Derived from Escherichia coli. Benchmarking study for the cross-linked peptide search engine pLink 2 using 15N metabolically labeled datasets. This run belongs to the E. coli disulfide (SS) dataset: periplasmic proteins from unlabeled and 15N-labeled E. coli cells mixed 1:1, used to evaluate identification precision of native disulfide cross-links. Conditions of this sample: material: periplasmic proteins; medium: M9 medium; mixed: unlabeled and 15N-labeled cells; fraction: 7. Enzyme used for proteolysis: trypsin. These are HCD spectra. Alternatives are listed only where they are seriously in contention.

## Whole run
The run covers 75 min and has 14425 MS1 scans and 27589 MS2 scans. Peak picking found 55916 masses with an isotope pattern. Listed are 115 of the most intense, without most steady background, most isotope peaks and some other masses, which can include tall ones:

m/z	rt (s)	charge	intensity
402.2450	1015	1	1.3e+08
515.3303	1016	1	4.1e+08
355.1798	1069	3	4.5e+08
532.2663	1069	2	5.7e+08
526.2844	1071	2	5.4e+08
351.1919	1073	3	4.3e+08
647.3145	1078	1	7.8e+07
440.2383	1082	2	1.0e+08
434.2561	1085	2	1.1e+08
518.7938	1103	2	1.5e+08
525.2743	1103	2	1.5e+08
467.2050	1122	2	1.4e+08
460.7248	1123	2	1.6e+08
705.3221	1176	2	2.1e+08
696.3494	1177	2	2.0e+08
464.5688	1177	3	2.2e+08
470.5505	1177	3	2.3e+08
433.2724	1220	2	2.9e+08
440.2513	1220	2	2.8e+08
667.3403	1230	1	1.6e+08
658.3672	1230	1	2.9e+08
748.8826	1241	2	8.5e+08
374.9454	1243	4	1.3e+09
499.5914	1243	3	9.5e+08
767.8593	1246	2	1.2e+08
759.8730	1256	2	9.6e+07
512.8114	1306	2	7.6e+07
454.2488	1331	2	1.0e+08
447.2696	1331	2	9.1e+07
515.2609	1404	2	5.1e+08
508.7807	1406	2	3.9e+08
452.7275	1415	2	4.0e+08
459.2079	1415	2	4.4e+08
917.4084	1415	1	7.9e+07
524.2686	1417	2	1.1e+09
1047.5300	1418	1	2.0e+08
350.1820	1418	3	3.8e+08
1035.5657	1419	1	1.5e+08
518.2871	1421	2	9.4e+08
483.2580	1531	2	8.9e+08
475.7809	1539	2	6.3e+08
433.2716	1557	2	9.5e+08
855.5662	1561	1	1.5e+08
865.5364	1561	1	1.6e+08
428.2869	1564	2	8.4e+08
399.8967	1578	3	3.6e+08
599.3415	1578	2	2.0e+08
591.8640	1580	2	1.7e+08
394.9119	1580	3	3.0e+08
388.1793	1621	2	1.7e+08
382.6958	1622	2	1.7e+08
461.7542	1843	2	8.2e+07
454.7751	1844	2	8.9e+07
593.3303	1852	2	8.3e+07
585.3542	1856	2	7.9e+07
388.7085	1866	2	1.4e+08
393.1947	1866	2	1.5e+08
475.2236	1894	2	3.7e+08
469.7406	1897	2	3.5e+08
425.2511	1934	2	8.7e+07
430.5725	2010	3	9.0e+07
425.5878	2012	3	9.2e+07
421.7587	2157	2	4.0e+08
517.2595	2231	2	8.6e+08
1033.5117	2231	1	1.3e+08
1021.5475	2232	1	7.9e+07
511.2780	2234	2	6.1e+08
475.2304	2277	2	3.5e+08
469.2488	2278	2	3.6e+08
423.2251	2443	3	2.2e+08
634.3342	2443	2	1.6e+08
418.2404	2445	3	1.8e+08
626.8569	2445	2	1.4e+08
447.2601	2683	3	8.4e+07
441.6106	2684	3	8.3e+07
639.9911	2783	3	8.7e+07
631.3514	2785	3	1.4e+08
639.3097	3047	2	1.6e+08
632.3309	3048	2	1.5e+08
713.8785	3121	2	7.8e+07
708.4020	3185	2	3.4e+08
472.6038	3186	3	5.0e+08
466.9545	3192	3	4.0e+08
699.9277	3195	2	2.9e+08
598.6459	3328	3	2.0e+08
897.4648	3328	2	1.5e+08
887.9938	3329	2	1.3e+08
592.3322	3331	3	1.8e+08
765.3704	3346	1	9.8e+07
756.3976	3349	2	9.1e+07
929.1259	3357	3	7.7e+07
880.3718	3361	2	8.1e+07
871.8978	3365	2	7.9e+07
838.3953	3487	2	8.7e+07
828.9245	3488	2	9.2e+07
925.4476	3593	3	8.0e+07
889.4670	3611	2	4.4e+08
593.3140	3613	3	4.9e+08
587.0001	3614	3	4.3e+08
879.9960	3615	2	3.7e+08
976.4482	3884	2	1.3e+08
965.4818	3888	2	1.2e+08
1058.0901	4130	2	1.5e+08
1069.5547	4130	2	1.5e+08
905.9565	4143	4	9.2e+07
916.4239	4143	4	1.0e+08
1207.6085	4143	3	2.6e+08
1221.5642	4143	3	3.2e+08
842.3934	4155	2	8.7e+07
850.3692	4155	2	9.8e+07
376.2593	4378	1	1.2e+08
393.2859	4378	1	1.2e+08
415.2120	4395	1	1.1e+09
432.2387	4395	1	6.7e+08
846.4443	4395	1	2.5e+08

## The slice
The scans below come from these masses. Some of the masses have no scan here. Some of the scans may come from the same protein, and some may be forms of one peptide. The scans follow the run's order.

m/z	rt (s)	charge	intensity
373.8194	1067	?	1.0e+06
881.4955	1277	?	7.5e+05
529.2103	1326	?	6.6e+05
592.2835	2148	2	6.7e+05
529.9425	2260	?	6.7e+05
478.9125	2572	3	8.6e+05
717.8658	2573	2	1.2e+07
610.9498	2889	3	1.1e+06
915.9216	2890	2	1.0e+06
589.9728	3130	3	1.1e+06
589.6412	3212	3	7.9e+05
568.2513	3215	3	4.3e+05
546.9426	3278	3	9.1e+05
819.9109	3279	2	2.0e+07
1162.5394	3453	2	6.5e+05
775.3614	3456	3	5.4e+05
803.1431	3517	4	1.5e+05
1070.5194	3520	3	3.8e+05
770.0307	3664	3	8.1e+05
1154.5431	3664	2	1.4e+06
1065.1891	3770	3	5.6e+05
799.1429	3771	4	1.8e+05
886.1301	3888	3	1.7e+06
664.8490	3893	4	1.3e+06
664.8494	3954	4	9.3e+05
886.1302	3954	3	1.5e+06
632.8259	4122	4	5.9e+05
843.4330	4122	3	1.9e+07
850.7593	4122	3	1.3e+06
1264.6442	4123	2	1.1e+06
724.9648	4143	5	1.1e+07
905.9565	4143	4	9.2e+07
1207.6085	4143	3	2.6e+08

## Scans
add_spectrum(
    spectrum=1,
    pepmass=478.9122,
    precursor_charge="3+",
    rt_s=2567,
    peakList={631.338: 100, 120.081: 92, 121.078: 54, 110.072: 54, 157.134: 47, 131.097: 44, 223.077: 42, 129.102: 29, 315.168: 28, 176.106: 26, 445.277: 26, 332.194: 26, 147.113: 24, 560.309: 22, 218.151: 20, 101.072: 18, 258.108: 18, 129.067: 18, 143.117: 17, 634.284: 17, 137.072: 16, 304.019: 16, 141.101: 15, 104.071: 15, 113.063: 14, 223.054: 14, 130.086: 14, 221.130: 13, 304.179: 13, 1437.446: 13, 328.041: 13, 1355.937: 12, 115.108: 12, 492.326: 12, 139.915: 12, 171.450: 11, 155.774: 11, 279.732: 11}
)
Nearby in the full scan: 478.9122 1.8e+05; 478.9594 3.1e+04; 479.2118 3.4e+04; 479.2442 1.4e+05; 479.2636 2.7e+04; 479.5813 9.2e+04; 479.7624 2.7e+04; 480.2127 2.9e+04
Shortlist:
#1 FTGAEQAVADINAK | near certain
Peak labels: {"101.072": "Q immonium", "120.081": "F immonium", "129.102": "y1-H2O", "130.086": "y1-NH3", "147.113": "y1", "218.151": "y2", "221.130": "a2", "258.108": "int. GAE", "315.168": "y3-NH3", "332.194": "y3", "445.277": "y4", "560.309": "y5", "631.338": "y6", "634.284": "b6"}

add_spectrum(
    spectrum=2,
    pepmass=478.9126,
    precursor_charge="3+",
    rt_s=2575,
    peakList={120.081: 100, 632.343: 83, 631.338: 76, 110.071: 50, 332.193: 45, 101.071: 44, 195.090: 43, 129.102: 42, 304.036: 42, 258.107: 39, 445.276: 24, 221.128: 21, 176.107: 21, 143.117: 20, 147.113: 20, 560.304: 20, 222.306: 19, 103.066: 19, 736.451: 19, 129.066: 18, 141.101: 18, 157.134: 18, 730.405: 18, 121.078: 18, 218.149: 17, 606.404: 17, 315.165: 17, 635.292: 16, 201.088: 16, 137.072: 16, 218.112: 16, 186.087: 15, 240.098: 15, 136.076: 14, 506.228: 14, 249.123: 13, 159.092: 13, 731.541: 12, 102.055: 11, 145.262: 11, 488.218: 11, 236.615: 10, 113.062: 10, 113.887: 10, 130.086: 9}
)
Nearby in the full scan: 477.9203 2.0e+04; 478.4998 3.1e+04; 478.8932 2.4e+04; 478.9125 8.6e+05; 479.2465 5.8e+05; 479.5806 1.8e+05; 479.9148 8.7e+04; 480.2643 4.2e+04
Same precursor as scan 1 and at about the same time. Recurring here: scan 1's y1, y2, y3, y4, y5 and y6.
Shortlist:
#1 FTGAEQAVADINAK | near certain
Peak labels: {"101.071": "Q immonium", "102.055": "E immonium", "120.081": "F immonium", "129.102": "y1-H2O", "130.086": "y1-NH3", "147.113": "y1", "218.149": "y2", "221.128": "a2", "240.098": "int. GAE-H2O", "249.123": "b2", "258.107": "int. GAE", "315.165": "y3-NH3", "332.193": "y3", "445.276": "y4", "488.218": "b5-H2O", "506.228": "b5", "560.304": "y5", "631.338": "y6", "730.405": "y7"}

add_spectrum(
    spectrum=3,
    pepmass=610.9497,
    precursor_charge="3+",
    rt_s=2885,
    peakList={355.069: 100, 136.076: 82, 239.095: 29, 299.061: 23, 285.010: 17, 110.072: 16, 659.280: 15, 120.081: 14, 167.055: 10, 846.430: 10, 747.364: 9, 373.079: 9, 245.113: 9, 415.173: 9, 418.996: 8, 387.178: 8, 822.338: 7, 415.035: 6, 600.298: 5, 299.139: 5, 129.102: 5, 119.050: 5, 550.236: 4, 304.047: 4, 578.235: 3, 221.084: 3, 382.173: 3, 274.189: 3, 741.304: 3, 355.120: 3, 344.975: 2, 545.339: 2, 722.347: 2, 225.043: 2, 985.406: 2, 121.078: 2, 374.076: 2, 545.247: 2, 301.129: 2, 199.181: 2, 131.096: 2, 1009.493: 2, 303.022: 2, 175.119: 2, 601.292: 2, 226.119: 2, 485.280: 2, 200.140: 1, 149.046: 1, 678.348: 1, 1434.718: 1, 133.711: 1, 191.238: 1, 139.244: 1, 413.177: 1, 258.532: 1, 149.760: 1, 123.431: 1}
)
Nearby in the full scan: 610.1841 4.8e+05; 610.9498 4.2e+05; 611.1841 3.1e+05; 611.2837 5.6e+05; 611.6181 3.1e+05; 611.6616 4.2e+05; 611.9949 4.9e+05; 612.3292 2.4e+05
Shortlist:
#1 KENIDFVYYGGYHPE | near certain
Peak labels: {"110.072": "H immonium", "120.081": "F immonium", "136.076": "Y immonium", "245.113": "y2", "382.173": "y3", "415.173": "int. GGYH", "485.280": "b4", "600.298": "b5", "659.280": "y6", "747.364": "b6", "822.338": "y7", "846.430": "b7", "985.406": "y8", "1009.493": "b8"}

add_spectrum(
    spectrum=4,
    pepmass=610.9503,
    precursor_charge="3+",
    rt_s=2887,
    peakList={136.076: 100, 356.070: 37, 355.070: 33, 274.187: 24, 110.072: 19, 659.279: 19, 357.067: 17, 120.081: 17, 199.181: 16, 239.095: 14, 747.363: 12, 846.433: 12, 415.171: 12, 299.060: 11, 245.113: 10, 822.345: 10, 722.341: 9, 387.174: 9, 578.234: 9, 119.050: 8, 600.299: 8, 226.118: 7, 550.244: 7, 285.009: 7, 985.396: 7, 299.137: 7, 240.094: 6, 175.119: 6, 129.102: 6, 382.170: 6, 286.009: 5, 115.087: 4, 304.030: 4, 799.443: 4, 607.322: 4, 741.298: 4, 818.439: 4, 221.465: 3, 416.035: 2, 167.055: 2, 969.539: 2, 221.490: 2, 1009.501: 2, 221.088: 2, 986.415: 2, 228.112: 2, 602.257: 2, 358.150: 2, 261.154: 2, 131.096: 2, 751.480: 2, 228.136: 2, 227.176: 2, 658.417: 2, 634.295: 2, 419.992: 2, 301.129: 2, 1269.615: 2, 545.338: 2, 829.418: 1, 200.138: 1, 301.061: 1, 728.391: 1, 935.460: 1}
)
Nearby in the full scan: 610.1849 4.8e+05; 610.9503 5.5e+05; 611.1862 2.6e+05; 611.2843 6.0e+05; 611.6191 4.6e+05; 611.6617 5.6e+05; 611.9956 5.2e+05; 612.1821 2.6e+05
Same precursor as scan 3 and at about the same time. Recurring here: that scan's b6, b7, b8, y2, y3, y6, y7 and y8.
Shortlist:
#1 KENIDFVYYGGYHPE | near certain
Peak labels: {"110.072": "H immonium", "120.081": "F immonium", "136.076": "Y immonium", "200.138": "int. NI-CO", "228.136": "int. NI", "245.113": "y2", "301.129": "int. YH", "358.150": "int. GYH", "382.170": "y3", "415.171": "int. GGYH", "600.299": "b5", "602.257": "y5", "659.279": "y6", "747.363": "b6", "818.439": "a7", "822.345": "y7", "829.418": "b7-NH3", "846.433": "b7", "985.396": "y8", "1009.501": "b8"}

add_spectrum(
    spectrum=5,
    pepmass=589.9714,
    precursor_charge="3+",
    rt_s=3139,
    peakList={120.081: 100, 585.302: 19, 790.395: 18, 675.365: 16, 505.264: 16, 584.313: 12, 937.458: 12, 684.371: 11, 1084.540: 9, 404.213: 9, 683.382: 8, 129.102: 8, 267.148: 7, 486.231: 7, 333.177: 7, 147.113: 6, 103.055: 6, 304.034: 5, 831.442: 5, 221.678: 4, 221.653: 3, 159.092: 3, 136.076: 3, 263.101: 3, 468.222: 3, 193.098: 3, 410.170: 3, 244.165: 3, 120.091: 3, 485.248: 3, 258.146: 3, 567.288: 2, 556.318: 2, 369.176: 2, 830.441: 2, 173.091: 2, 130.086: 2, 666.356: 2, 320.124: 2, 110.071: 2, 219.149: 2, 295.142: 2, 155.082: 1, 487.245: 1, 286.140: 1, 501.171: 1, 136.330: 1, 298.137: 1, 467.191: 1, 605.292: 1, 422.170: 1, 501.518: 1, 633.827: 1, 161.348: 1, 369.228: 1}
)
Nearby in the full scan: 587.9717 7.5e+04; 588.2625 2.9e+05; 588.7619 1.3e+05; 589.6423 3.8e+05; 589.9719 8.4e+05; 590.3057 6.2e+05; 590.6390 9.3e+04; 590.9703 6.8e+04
Shortlist:
#1 KGNAN[+0.9840]VVFFDGITAGEK | toss-up
#2 KGN[+0.9840]ANVVFFDGITAGEK | long shot
Too few site-determining ions to place the modification firmly.
Peak labels under the best match: {"120.081": "F immonium", "129.102": "y1-H2O", "130.086": "y1-NH3", "147.113": "y1", "155.082": "int. TA-H2O", "173.091": "int. TA", "258.146": "y2-H2O", "263.101": "int. FD", "267.148": "int. FF-CO", "286.140": "int. AN[+0.9840]V", "295.142": "int. FF", "320.124": "int. FDG", "333.177": "y3", "404.213": "y4", "410.170": "int. FFD", "467.191": "int. FFDG", "468.222": "b5-H2O", "486.231": "b5", "487.245": "y5-H2O", "505.264": "y5", "567.288": "b6-H2O", "585.302": "b6", "666.356": "b7-H2O", "675.365": "y7", "684.371": "b7", "790.395": "y8", "831.442": "b8", "937.458": "y9", "1084.540": "y10"}

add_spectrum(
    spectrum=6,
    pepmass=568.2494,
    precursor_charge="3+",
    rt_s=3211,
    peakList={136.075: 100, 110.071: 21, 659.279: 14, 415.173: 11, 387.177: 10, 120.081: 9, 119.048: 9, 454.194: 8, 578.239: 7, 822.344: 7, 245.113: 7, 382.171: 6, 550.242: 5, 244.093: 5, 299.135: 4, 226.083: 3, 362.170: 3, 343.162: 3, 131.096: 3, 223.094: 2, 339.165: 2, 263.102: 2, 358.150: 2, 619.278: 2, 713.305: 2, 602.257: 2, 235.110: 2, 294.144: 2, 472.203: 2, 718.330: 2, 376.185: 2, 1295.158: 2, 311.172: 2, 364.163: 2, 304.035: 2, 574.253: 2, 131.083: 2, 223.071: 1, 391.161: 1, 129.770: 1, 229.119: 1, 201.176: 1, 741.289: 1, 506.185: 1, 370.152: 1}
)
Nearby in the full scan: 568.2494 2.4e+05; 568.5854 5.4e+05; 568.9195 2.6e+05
Compared with scan 3, the neutral mass is about 128.10 Da lighter. Recurring here: that scan's y2, y3, y6 and y7. Shifted by that mass: that scan's b5 to 472.203 (b4 here), b6 to 619.278 (b5 here).
Shortlist:
#1 ENIDFVYYGGYHPE | near certain
Peak labels: {"110.071": "H immonium", "120.081": "F immonium", "136.075": "Y immonium", "226.083": "b2-H2O", "229.119": "int. ID", "235.110": "int. DF-CO", "244.093": "b2", "245.113": "y2", "263.102": "int. DF", "339.165": "b3-H2O", "343.162": "int. NID", "358.150": "int. GYH", "362.170": "int. DFV", "364.163": "y3-H2O", "376.185": "int. IDF", "382.171": "y3", "415.173": "int. GGYH", "454.194": "b4-H2O", "472.203": "b4", "602.257": "y5", "619.278": "b5", "659.279": "y6", "822.344": "y7"}

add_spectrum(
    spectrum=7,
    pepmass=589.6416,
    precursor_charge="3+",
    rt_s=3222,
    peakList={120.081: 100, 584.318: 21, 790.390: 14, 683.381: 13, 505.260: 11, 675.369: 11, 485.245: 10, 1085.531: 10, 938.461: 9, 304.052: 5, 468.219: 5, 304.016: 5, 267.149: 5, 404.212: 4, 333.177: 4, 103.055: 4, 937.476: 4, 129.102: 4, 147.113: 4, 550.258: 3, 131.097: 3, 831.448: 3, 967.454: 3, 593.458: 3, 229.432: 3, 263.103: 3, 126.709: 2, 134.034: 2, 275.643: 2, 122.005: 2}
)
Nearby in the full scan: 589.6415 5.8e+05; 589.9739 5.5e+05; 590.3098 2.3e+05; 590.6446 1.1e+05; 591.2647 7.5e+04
Shortlist:
#1 KGNANVVFFDGITAGEK | near certain
Peak labels: {"120.081": "F immonium", "129.102": "y1-H2O", "147.113": "y1", "263.103": "int. FD", "333.177": "y3", "404.212": "y4", "468.219": "b5-NH3", "485.245": "b5", "505.260": "y5", "584.318": "b6", "675.369": "y7", "683.381": "b7", "790.390": "y8", "937.476": "y9"}

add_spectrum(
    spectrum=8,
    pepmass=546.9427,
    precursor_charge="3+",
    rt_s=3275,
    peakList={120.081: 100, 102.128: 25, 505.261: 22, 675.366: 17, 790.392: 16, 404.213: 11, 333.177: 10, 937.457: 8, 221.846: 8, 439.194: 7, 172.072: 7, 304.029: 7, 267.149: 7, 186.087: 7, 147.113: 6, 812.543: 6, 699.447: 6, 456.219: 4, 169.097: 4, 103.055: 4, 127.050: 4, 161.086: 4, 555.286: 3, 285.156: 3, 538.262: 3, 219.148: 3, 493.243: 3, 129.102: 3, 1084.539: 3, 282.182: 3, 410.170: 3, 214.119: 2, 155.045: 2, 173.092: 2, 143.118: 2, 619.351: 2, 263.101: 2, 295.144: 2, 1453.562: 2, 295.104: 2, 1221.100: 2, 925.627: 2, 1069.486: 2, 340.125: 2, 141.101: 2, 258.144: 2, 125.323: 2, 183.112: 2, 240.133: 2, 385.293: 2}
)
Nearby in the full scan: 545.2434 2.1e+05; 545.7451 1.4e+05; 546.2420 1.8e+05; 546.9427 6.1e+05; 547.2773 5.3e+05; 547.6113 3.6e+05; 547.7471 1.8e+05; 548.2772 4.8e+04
Against scan 7, the neutral mass is about 128.10 Da lighter. Shared peaks include that scan's y1, y3, y4, y5, y7, y8 and y9. Shifted by that mass: scan 7's b6 to 456.219 (b5 here), b7 to 555.286 (b6 here).
Shortlist:
#1 GNANVVFFDGITAGEK | near certain
Peak labels: {"120.081": "F immonium", "129.102": "y1-H2O", "147.113": "y1", "155.045": "b2-NH3", "172.072": "b2", "173.092": "int. TA", "186.087": "int. NA", "214.119": "int. NV", "258.144": "y2-H2O", "263.101": "int. FD", "267.149": "int. FF-CO", "285.156": "int. ANV", "295.144": "int. FF", "333.177": "y3", "340.125": "b4-NH3", "404.213": "y4", "410.170": "int. FFD", "439.194": "b5-NH3", "456.219": "b5", "505.261": "y5", "538.262": "b6-NH3", "555.286": "b6", "675.366": "y7", "790.392": "y8", "937.457": "y9", "1084.539": "y10"}

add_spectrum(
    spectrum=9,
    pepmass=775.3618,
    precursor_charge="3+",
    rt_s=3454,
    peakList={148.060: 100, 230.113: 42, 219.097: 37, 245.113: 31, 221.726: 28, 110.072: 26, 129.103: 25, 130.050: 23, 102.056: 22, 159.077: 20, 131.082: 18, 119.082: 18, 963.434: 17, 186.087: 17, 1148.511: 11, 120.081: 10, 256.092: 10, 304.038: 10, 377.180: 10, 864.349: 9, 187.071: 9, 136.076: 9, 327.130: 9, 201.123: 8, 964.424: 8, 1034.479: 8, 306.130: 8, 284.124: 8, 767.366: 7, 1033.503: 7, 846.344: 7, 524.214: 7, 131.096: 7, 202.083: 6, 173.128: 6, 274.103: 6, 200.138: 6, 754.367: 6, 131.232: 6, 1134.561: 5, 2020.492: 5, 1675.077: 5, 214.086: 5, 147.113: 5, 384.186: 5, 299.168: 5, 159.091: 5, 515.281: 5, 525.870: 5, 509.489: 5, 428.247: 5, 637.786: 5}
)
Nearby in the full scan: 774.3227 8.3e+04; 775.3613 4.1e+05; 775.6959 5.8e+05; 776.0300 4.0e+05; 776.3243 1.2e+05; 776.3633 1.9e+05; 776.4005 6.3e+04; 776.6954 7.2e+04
Shortlist:
#1 TQFM[+15.9949]GPEGVANVSLSNIAGESAE | very likely
Peak labels: {"102.056": "E immonium", "120.081": "F immonium", "130.050": "y1-H2O", "131.082": "int. SA-CO", "148.060": "y1", "159.077": "int. SA", "173.128": "int. SL-CO", "186.087": "int. AN", "187.071": "int. EG", "201.123": "int. SL", "202.083": "int. SN", "219.097": "y2", "230.113": "b2", "256.092": "int. GES-H2O", "274.103": "int. GES", "284.124": "int. GPE", "306.130": "y3", "377.180": "b3", "428.247": "int. LSNI", "524.214": "b4", "846.344": "b8-H2O", "864.349": "b8", "963.434": "b9", "1034.479": "b10", "1148.511": "b11"}

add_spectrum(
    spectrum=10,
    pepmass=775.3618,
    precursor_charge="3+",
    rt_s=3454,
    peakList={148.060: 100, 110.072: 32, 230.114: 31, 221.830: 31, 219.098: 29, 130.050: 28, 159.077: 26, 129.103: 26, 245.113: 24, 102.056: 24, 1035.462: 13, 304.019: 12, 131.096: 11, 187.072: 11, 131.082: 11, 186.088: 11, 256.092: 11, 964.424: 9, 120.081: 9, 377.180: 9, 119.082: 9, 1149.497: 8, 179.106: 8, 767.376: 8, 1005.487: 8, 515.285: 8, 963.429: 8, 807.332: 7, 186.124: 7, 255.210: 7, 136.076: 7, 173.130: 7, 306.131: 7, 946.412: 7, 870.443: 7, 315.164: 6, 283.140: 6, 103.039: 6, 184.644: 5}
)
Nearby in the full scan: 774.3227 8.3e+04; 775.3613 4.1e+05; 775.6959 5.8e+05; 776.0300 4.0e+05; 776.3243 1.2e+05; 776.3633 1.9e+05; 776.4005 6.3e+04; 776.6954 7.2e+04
Same precursor as scan 9 and at about the same time. Shared peaks include scan 9's b2, b3, b9, y1, y2 and y3.
Shortlist:
#1 TQFM[+15.9949]GPEGVANVSLSNIAGESAE | very likely
Peak labels: {"102.056": "E immonium", "120.081": "F immonium", "130.050": "y1-H2O", "148.060": "y1", "219.098": "y2", "230.114": "b2", "306.131": "y3", "315.164": "int. LSN", "377.180": "b3", "807.332": "b7", "946.412": "b9-NH3", "963.429": "b9", "964.424": "b9 isotope"}

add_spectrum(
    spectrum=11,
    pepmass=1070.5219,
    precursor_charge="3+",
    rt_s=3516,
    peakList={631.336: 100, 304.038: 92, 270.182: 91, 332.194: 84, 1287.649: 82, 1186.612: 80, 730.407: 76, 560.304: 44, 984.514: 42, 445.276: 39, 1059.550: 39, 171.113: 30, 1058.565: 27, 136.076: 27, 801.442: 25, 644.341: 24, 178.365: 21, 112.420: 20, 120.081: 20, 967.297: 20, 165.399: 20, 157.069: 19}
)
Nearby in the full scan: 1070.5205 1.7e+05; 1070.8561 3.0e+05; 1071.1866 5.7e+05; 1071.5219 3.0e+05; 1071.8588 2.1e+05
Against scan 2, the neutral mass is about 1774.83 Da heavier. The peaks in common include scan 2's y3, y4, y5, y6 and y7.
Shortlist:
#1 VAVVGAM[+15.9949]SGPVAQYGDQEFTGAEQAVADINAK | very likely
Peak labels: {"120.081": "F immonium", "136.076": "Y immonium", "171.113": "b2", "270.182": "b3", "332.194": "y3", "445.276": "y4", "560.304": "y5", "631.336": "y6", "644.341": "b7", "730.407": "y7", "801.442": "y8", "984.514": "b11", "1186.612": "y12", "1287.649": "y13"}

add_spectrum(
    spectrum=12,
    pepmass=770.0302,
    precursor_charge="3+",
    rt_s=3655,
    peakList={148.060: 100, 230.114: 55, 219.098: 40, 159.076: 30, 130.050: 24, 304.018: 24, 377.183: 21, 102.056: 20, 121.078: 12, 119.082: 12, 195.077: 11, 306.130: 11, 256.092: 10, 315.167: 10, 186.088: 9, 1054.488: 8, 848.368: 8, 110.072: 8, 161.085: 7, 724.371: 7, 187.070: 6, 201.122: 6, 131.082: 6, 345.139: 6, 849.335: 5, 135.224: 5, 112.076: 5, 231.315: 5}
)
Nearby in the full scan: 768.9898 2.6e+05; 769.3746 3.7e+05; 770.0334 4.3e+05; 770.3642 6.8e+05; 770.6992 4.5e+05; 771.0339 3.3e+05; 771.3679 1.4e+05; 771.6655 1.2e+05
Relative to scan 9, the neutral mass is about 15.99 Da lighter. Recurring here: that scan's b2, b3, y1, y2 and y3. Shifted by that mass: that scan's b8 to 848.368.
Shortlist:
#1 TQFMGPEGVANVSLSNIAGESAE | very likely
Peak labels: {"102.056": "E immonium", "130.050": "y1-H2O", "131.082": "int. SA-CO", "148.060": "y1", "159.076": "int. SA", "186.088": "int. AN", "187.070": "int. EG", "201.122": "int. SL", "219.098": "y2", "230.114": "b2", "306.130": "y3", "315.167": "int. LSN", "345.139": "int. AGES", "377.183": "b3", "848.368": "b8"}

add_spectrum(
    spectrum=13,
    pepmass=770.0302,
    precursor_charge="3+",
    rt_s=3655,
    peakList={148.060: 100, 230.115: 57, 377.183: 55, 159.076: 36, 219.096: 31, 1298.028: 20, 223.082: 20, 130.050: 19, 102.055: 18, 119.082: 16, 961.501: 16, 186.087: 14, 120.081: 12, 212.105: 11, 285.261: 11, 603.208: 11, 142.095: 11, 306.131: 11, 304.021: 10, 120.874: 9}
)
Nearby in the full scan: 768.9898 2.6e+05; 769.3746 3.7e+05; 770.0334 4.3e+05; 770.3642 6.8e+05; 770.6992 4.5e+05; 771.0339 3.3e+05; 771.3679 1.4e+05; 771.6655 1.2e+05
Same precursor as scan 12 and at about the same time. Shared peaks include scan 12's b2, b3, y1, y2 and y3.
Shortlist:
#1 TQFMGPEGVANVSLSNIAGESAE | toss-up
Peak labels: {"102.055": "E immonium", "120.081": "F immonium", "130.050": "y1-H2O", "148.060": "y1", "159.076": "int. SA", "186.087": "int. AN", "212.105": "b2-H2O", "219.096": "y2", "230.115": "b2", "306.131": "y3", "377.183": "b3"}

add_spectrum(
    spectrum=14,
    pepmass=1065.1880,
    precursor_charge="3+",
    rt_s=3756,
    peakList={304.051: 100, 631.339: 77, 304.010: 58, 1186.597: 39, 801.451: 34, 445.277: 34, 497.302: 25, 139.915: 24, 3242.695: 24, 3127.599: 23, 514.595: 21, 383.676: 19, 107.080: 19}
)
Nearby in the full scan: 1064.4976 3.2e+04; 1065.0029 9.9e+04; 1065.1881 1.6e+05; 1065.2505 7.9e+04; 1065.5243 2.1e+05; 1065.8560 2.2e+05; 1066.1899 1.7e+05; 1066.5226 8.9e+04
Against scan 11, this peptide measures about 16.00 Da lighter. The peaks in common include that scan's y4, y6, y8 and y12.
Shortlist:
#1 VAVVGAMSGPVAQYGDQEFTGAEQAVADINAK | toss-up
Peak labels: {"445.277": "y4", "497.302": "b6", "631.339": "y6", "801.451": "y8", "1186.597": "y12"}

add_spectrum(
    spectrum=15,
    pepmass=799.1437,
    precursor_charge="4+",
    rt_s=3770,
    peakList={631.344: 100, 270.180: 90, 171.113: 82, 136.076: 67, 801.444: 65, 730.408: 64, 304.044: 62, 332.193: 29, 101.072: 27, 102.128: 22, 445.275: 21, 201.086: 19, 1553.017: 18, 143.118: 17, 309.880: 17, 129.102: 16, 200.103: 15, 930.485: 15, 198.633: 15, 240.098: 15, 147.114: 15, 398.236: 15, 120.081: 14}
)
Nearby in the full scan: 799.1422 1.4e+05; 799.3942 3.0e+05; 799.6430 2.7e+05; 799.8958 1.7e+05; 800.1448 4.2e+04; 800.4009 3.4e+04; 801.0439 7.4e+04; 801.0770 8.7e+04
Relative to scan 11, this peptide measures about 16.00 Da lighter. Recurring here: scan 11's b2, b3, y3, y4, y6, y7 and y8.
Shortlist:
#1 VAVVGAMSGPVAQYGDQEFTGAEQAVADINAK | very likely
Peak labels: {"101.072": "Q immonium", "120.081": "F immonium", "129.102": "y1-H2O", "136.076": "Y immonium", "143.118": "a2", "147.114": "y1", "171.113": "b2", "200.103": "int. AQ", "201.086": "int. AE", "270.180": "b3", "332.193": "y3", "445.275": "y4", "631.344": "y6", "730.408": "y7", "801.444": "y8"}

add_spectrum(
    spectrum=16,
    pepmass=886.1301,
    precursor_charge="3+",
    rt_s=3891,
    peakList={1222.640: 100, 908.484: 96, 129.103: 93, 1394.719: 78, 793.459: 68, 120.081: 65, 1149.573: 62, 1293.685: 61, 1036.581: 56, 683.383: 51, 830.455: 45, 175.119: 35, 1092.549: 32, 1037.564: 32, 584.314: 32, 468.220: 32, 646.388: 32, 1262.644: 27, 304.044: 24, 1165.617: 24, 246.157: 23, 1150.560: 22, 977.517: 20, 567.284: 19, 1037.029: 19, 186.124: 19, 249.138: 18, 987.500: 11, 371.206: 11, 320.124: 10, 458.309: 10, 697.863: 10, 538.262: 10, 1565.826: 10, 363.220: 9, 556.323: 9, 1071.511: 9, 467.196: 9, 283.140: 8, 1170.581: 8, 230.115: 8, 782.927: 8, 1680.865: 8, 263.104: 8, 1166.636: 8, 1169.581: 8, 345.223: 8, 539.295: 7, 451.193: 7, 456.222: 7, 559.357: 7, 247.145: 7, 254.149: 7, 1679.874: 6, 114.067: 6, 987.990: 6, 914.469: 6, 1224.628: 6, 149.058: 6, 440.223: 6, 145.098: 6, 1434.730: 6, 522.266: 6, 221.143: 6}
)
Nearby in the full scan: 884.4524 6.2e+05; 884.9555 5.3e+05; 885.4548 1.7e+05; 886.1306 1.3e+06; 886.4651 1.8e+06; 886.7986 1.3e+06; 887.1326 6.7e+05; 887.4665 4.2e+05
Compared with scan 7, this peptide measures about 889.47 Da heavier. Shared peaks include that scan's b6 and b7. Moved by the same mass: that scan's y1 to 1036.581 (y9 here), y3 to 1222.640 (y11 here), y4 to 1293.685 (y12 here), y5 to 1394.719 (y13 here), y8 to 1679.874 (y16 here).
Shortlist:
#1 KGNANVVFFDGITAGEKDFSTLVAR | near certain
Peak labels: {"120.081": "F immonium", "175.119": "y1", "186.124": "b2", "221.143": "y4-NH3++", "230.115": "int. TAG", "246.157": "y2", "247.145": "int. VF", "263.104": "int. FD", "283.140": "b3-NH3", "320.124": "int. FDG", "345.223": "y3", "371.206": "b4", "458.309": "y4", "467.196": "int. FFDG", "468.220": "b5-NH3", "538.262": "b10-NH3++", "556.323": "a6", "559.357": "y5", "567.284": "b6-NH3", "584.314": "b6", "646.388": "y6", "683.383": "b7", "697.863": "y13++", "782.927": "y15++", "793.459": "y7", "830.455": "b8", "908.484": "y8", "977.517": "b9", "987.500": "y18++", "1036.581": "y9", "1037.029": "y19++", "1092.549": "b10", "1149.573": "b11", "1165.617": "y10", "1170.581": "y22-NH3++", "1222.640": "y11", "1262.644": "b12", "1293.685": "y12", "1394.719": "y13", "1434.730": "b14", "1679.874": "y16", "1680.865": "y16 isotope"}

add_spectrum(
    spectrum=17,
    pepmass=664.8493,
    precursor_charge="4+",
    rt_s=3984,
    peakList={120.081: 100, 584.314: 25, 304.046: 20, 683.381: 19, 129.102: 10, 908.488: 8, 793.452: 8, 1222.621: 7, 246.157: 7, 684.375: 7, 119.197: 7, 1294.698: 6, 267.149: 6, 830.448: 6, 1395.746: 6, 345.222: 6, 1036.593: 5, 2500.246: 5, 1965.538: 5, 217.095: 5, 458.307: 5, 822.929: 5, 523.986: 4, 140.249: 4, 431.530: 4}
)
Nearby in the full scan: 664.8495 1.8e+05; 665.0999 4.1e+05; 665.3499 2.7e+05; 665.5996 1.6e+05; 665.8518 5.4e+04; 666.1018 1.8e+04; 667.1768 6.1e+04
The same neutral mass as scan 16, in a different charge state, but 2 min later. Shared peaks include scan 16's b7, b8, y2, y3, y4, y7, y8 and y11.
Shortlist:
#1 KGNANVVFFDGITAGEKDFSTLVAR | very likely
Peak labels: {"120.081": "F immonium", "246.157": "y2", "345.222": "y3", "458.307": "y4", "584.314": "b6", "683.381": "b7", "793.452": "y7", "830.448": "b8", "908.488": "y8", "1222.621": "y11"}

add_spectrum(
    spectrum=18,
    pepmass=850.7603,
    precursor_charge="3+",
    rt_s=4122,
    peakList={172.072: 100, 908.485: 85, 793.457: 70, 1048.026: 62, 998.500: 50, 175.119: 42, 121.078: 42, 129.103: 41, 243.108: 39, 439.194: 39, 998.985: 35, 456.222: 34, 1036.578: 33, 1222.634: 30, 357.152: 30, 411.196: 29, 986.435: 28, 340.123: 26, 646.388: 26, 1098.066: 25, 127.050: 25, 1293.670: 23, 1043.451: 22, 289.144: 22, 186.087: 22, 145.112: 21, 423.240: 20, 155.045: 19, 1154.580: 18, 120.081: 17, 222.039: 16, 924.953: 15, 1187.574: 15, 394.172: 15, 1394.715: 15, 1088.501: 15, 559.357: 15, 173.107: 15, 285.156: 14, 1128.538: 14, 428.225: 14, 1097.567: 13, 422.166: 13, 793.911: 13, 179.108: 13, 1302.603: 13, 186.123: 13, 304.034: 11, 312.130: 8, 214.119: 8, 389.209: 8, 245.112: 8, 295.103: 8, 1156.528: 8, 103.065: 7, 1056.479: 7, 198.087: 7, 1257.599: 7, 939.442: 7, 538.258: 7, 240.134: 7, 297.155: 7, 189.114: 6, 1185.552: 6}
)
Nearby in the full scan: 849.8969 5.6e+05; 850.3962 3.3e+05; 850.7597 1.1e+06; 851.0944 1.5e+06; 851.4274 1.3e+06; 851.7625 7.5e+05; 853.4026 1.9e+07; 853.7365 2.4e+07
Against scan 17, the neutral mass is about 106.11 Da lighter. The peaks in common include scan 17's y7, y8 and y11.
Shortlist:
#1 GNANVVFFDGITAGEKDFSTLVAR with a sodium ion in place of a proton (+21.982 Da); the site is not settled | very likely
Peak labels: {"120.081": "F immonium", "155.045": "b2-NH3", "172.072": "b2", "175.119": "y1", "186.087": "int. NA", "186.123": "int. NV-CO", "214.119": "int. NV", "243.108": "b3", "285.156": "int. ANV", "340.123": "b4-NH3", "357.152": "b4", "428.225": "a5", "439.194": "b5-NH3", "456.222": "b5", "538.258": "b6-NH3", "559.357": "y5", "646.388": "y6", "793.457": "y7", "908.485": "y8", "924.953": "y17++", "986.435": "b9", "998.500": "y18++", "1036.578": "y9", "1043.451": "b10", "1048.026": "y19++", "1097.567": "y20++", "1098.066": "y20++ isotope", "1128.538": "a11", "1154.580": "y21++", "1156.528": "b11", "1222.634": "y11", "1257.599": "b12", "1293.670": "y12", "1394.715": "y13"}

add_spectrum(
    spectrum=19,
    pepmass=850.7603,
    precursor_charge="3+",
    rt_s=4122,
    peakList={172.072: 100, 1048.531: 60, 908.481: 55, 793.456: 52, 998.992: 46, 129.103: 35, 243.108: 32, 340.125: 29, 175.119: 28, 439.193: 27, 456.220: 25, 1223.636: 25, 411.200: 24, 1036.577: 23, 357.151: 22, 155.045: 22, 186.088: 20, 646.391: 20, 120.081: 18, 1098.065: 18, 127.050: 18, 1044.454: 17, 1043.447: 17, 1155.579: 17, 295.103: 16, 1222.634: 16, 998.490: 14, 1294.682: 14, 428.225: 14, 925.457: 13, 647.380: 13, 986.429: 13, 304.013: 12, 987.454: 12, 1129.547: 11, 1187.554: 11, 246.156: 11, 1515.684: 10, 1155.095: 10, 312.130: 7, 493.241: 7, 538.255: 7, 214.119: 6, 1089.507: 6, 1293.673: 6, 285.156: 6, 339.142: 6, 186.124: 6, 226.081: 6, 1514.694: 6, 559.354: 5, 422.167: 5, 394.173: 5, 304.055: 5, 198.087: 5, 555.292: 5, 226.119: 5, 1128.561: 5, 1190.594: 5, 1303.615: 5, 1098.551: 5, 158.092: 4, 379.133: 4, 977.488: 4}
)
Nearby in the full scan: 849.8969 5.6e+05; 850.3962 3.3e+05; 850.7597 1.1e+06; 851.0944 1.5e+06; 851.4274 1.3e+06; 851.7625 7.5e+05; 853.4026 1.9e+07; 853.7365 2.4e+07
Same precursor as scan 18 and at about the same time. The peaks in common include that scan's y5, y6, y7, y8, y9, y11, y12 and y18++.
Shortlist:
#1 GNANVVFFDGITAGEKDFSTLVAR with a sodium ion in place of a proton (+21.982 Da) (unlocalised) | very likely
Peak labels: {"120.081": "F immonium", "155.045": "b2-NH3", "158.092": "y1-NH3", "172.072": "b2", "175.119": "y1", "186.088": "int. NA", "186.124": "int. NV-CO", "214.119": "int. NV", "226.081": "b3-NH3", "243.108": "b3", "246.156": "y2", "285.156": "int. ANV", "339.142": "b4-H2O", "340.125": "b4-NH3", "357.151": "b4", "428.225": "a5", "439.193": "b5-NH3", "456.220": "b5", "538.255": "b6-NH3", "555.292": "b6", "559.354": "y5", "646.391": "y6", "793.456": "y7", "908.481": "y8", "986.429": "b9", "987.454": "b19-H2O++", "998.490": "y18++", "1036.577": "y9", "1043.447": "b10", "1044.454": "b10 isotope", "1222.634": "y11", "1293.673": "y12", "1514.694": "b15"}

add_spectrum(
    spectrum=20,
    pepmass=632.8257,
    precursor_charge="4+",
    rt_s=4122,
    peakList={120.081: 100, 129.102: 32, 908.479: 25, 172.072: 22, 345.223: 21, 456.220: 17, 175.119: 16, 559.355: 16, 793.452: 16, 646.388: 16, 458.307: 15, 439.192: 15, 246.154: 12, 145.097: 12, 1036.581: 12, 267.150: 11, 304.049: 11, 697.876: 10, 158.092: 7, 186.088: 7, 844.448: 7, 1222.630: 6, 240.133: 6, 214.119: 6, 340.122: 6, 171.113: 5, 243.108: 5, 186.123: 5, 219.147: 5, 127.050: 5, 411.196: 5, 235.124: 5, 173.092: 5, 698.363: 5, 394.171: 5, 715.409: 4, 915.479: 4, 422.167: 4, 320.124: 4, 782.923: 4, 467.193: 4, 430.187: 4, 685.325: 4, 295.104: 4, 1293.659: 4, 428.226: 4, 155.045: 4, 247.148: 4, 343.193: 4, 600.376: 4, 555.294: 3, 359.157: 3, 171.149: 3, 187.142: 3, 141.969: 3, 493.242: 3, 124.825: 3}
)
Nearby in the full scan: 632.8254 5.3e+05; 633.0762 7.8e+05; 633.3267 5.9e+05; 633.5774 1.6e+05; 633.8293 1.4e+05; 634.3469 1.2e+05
Against scan 18, the neutral mass is about 21.99 Da lighter. The peaks in common include that scan's y1, y5, y6, y7, y8, y9, y11 and y12.
Shortlist:
#1 GNANVVFFDGITAGEKDFSTLVAR | near certain
Peak labels: {"120.081": "F immonium", "145.097": "int. TA-CO", "155.045": "b2-NH3", "158.092": "y1-NH3", "171.113": "int. GI", "172.072": "b2", "173.092": "int. TA", "175.119": "y1", "186.088": "int. NA", "186.123": "int. NV-CO", "214.119": "int. NV", "243.108": "b3", "246.154": "y2", "320.124": "int. FDG", "340.122": "b4-NH3", "345.223": "y3", "359.157": "int. TAGE", "428.226": "a5", "439.192": "b5-NH3", "456.220": "b5", "458.307": "y4", "467.193": "int. FFDG", "555.294": "b6", "559.355": "y5", "646.388": "y6", "685.325": "b7-NH3", "697.876": "y13++", "782.923": "y15++", "793.452": "y7", "908.479": "y8", "1036.581": "y9", "1222.630": "y11", "1293.659": "y12"}

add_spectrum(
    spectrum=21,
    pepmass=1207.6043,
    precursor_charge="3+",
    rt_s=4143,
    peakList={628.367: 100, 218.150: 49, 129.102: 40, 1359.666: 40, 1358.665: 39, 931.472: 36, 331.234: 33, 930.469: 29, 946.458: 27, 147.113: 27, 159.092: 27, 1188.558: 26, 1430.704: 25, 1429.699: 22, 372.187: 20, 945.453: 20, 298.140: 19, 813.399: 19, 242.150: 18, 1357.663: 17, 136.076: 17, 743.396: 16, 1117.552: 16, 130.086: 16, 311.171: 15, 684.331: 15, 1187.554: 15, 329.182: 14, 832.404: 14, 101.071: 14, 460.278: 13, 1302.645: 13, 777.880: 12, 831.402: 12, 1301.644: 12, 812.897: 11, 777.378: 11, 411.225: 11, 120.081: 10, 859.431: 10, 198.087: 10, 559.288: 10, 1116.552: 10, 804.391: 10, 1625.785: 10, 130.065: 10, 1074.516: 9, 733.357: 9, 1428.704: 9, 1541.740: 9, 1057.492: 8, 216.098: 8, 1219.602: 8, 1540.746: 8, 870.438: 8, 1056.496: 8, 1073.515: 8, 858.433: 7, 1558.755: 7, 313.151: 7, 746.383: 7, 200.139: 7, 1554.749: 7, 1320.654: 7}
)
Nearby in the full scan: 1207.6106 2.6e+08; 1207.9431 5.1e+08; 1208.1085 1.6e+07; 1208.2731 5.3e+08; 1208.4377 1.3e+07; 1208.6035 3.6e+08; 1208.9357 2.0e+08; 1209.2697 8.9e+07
Shortlist:
#1 KQDPSGAFVWTTYAALQSLQAGLNQSDDPAEIAK | near certain
Peak labels: {"101.071": "Q immonium", "120.081": "b2-H2O++", "129.102": "y1-H2O", "130.086": "y1-NH3", "136.076": "Y immonium", "147.113": "y1", "159.092": "W immonium", "198.087": "int. QS-H2O", "200.139": "y2-H2O", "216.098": "int. QS", "218.150": "y2", "242.150": "int. LQ", "298.140": "int. PAE", "311.171": "int. LQS-H2O", "313.151": "int. PSGA", "329.182": "int. LQS", "331.234": "y3", "372.187": "b3", "411.225": "int. PAEI", "460.278": "y4", "559.288": "int. PSGAFV", "628.367": "y6", "684.331": "b7", "743.396": "y7", "813.399": "b8-H2O", "831.402": "b8", "870.438": "y17-NH3++", "930.469": "b9", "945.453": "y9", "1056.496": "y10-NH3", "1057.492": "y10-NH3 isotope", "1073.515": "y10", "1074.516": "y10 isotope", "1116.552": "b10", "1187.554": "y11", "1357.663": "y13", "1428.704": "y14", "1430.704": "b27-H2O++"}

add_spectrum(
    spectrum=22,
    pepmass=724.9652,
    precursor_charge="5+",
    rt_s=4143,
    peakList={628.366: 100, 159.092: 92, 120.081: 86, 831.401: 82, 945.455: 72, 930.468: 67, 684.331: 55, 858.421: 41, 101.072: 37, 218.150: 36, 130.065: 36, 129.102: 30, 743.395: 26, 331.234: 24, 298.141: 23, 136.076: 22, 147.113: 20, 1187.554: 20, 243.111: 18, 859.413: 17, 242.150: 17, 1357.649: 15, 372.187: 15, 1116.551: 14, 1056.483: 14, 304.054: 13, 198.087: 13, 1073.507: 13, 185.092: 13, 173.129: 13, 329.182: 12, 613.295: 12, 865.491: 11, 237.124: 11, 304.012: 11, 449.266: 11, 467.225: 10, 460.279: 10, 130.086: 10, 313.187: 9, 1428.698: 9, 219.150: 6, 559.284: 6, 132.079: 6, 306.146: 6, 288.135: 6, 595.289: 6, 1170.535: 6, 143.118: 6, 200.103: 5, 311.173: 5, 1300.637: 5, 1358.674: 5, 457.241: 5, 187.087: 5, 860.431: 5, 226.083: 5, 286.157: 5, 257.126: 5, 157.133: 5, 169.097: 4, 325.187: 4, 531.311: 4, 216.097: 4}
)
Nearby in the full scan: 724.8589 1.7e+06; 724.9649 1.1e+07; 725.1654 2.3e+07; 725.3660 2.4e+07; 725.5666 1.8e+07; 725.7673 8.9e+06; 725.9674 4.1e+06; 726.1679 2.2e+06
The same neutral mass as scan 21, at another charge and at about the same time. The peaks in common include scan 21's y4, y6, y7, y9, y10, y11, y13 and y14.
Shortlist:
#1 KQDPSGAFVWTTYAALQSLQAGLNQSDDPAEIAK | near certain
Peak labels: {"101.072": "Q immonium", "120.081": "b2-H2O++", "129.102": "y1-H2O", "130.086": "y1-NH3", "136.076": "Y immonium", "147.113": "y1", "159.092": "W immonium", "169.097": "int. PA", "185.092": "int. PS", "198.087": "int. QS-H2O", "200.103": "int. QA", "216.097": "int. QS", "218.150": "y2", "242.150": "int. LQ", "243.111": "int. NQ", "257.126": "int. QAG", "286.157": "int. VW", "288.135": "int. WT", "298.141": "int. PAE", "306.146": "int. YAA", "311.173": "int. LQS-H2O", "313.187": "int. ALQ", "329.182": "int. LQS", "331.234": "y3", "372.187": "b3", "457.241": "int. QSLQ", "460.279": "y4", "531.311": "y5", "559.284": "int. PSGAFV", "595.289": "b6-H2O", "613.295": "b6", "628.366": "y6", "684.331": "b7", "743.395": "y7", "831.401": "b8", "858.421": "y8", "860.431": "b16-NH3++", "930.468": "b9", "945.455": "y9", "1056.483": "y10-NH3", "1073.507": "y10", "1116.551": "b10", "1170.535": "y11-NH3", "1187.554": "y11", "1300.637": "y12", "1357.649": "y13", "1428.698": "y14"}

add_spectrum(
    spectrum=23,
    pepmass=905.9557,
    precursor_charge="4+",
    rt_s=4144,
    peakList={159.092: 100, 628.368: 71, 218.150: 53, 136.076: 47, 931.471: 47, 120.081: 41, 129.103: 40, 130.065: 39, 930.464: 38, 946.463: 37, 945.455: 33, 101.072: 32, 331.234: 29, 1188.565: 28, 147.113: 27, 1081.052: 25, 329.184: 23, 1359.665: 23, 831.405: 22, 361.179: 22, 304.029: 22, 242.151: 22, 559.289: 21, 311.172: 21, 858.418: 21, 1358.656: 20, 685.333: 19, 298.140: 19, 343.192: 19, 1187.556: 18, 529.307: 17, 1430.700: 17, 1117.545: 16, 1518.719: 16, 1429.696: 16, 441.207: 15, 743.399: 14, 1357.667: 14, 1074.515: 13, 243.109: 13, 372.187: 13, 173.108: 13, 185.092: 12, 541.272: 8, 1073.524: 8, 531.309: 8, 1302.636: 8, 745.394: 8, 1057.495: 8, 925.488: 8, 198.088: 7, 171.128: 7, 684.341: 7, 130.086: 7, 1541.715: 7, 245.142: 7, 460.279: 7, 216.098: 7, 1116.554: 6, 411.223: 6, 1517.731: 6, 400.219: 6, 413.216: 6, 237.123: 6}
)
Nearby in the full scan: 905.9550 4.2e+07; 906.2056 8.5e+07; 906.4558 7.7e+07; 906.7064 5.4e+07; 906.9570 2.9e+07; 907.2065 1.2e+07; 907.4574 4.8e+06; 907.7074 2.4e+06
The same neutral mass as scan 21, in a different charge state and at about the same time. The peaks in common include that scan's y3, y4, y6, y7, y9, y10, y11 and y13.
Shortlist:
#1 KQDPSGAFVWTTYAALQSLQAGLNQSDDPAEIAK | near certain
Peak labels: {"101.072": "Q immonium", "120.081": "b2-H2O++", "129.103": "y1-H2O", "130.086": "y1-NH3", "136.076": "Y immonium", "147.113": "y1", "159.092": "W immonium", "185.092": "int. PS", "198.088": "int. QS-H2O", "216.098": "int. QS", "218.150": "y2", "242.151": "int. LQ", "243.109": "int. NQ", "298.140": "b6-H2O++", "311.172": "int. LQS-H2O", "329.184": "int. LQS", "331.234": "y3", "372.187": "b3", "400.219": "int. ALQS", "411.223": "int. PAEI", "413.216": "int. GLNQ", "460.279": "y4", "531.309": "y5", "559.289": "int. PSGAFV", "628.368": "y6", "684.341": "b7", "743.399": "y7", "831.405": "b8", "858.418": "y8", "930.464": "b9", "945.455": "y9", "946.463": "y9 isotope", "1073.524": "y10", "1116.554": "b10", "1187.556": "y11", "1357.667": "y13", "1430.700": "b27-H2O++"}

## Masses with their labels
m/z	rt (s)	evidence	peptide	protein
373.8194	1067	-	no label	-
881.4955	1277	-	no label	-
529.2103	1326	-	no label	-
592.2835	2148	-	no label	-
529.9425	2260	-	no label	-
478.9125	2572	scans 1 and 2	FTGAEQAVADINAK	livJ
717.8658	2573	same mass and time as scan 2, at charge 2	FTGAEQAVADINAK	livJ
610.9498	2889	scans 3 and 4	KENIDFVYYGGYHPE	livJ
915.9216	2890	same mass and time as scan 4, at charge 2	KENIDFVYYGGYHPE	livJ
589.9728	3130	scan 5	KGNAN[+0.9840]VVFFDGITAGEK (site uncertain)	livJ
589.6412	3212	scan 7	KGNANVVFFDGITAGEK	livJ
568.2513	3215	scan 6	ENIDFVYYGGYHPE	livJ
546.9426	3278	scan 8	GNANVVFFDGITAGEK	livJ
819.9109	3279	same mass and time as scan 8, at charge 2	GNANVVFFDGITAGEK	livJ
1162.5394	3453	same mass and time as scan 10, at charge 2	TQFM[+15.9949]GPEGVANVSLSNIAGESAE	livJ
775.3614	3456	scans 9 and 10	TQFM[+15.9949]GPEGVANVSLSNIAGESAE	livJ
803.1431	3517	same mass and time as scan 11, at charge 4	VAVVGAM[+15.9949]SGPVAQYGDQEFTGAEQAVADINAK	livJ
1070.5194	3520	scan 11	VAVVGAM[+15.9949]SGPVAQYGDQEFTGAEQAVADINAK	livJ
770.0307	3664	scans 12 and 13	TQFMGPEGVANVSLSNIAGESAE	livJ
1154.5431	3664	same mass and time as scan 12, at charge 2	TQFMGPEGVANVSLSNIAGESAE	livJ
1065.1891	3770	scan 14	VAVVGAMSGPVAQYGDQEFTGAEQAVADINAK (uncertain)	livJ, if the peptide is right
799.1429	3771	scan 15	VAVVGAMSGPVAQYGDQEFTGAEQAVADINAK	livJ
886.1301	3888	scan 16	KGNANVVFFDGITAGEKDFSTLVAR	livJ
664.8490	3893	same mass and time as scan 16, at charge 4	KGNANVVFFDGITAGEKDFSTLVAR	livJ
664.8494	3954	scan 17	KGNANVVFFDGITAGEKDFSTLVAR	livJ
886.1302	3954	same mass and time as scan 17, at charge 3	KGNANVVFFDGITAGEKDFSTLVAR	livJ
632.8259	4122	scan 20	GNANVVFFDGITAGEKDFSTLVAR	livJ
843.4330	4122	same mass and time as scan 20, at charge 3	GNANVVFFDGITAGEKDFSTLVAR	livJ
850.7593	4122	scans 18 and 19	GNANVVFFDGITAGEKDFSTLVAR with a sodium ion in place of a proton (+21.982 Da); the site is not settled	livJ
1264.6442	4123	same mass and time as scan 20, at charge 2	GNANVVFFDGITAGEKDFSTLVAR	livJ
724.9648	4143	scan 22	KQDPSGAFVWTTYAALQSLQAGLNQSDDPAEIAK	livJ
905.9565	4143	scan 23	KQDPSGAFVWTTYAALQSLQAGLNQSDDPAEIAK	livJ
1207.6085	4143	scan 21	KQDPSGAFVWTTYAALQSLQAGLNQSDDPAEIAK	livJ

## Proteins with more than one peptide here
- Scans 1, 2, 3, 4, 5, 6, 7, 8, 9, 10, 11, 12, 15, 16, 17, 18, 19, 20, 21, 22 and 23: 10 peptides of Leu/Ile/Val-binding protein (livJ, P0AD98). These scans cover residues 28-59, 187-211, 214-228, 243-265 and 292-325 of its 367 residues. Scans 13 and 14 may belong here too.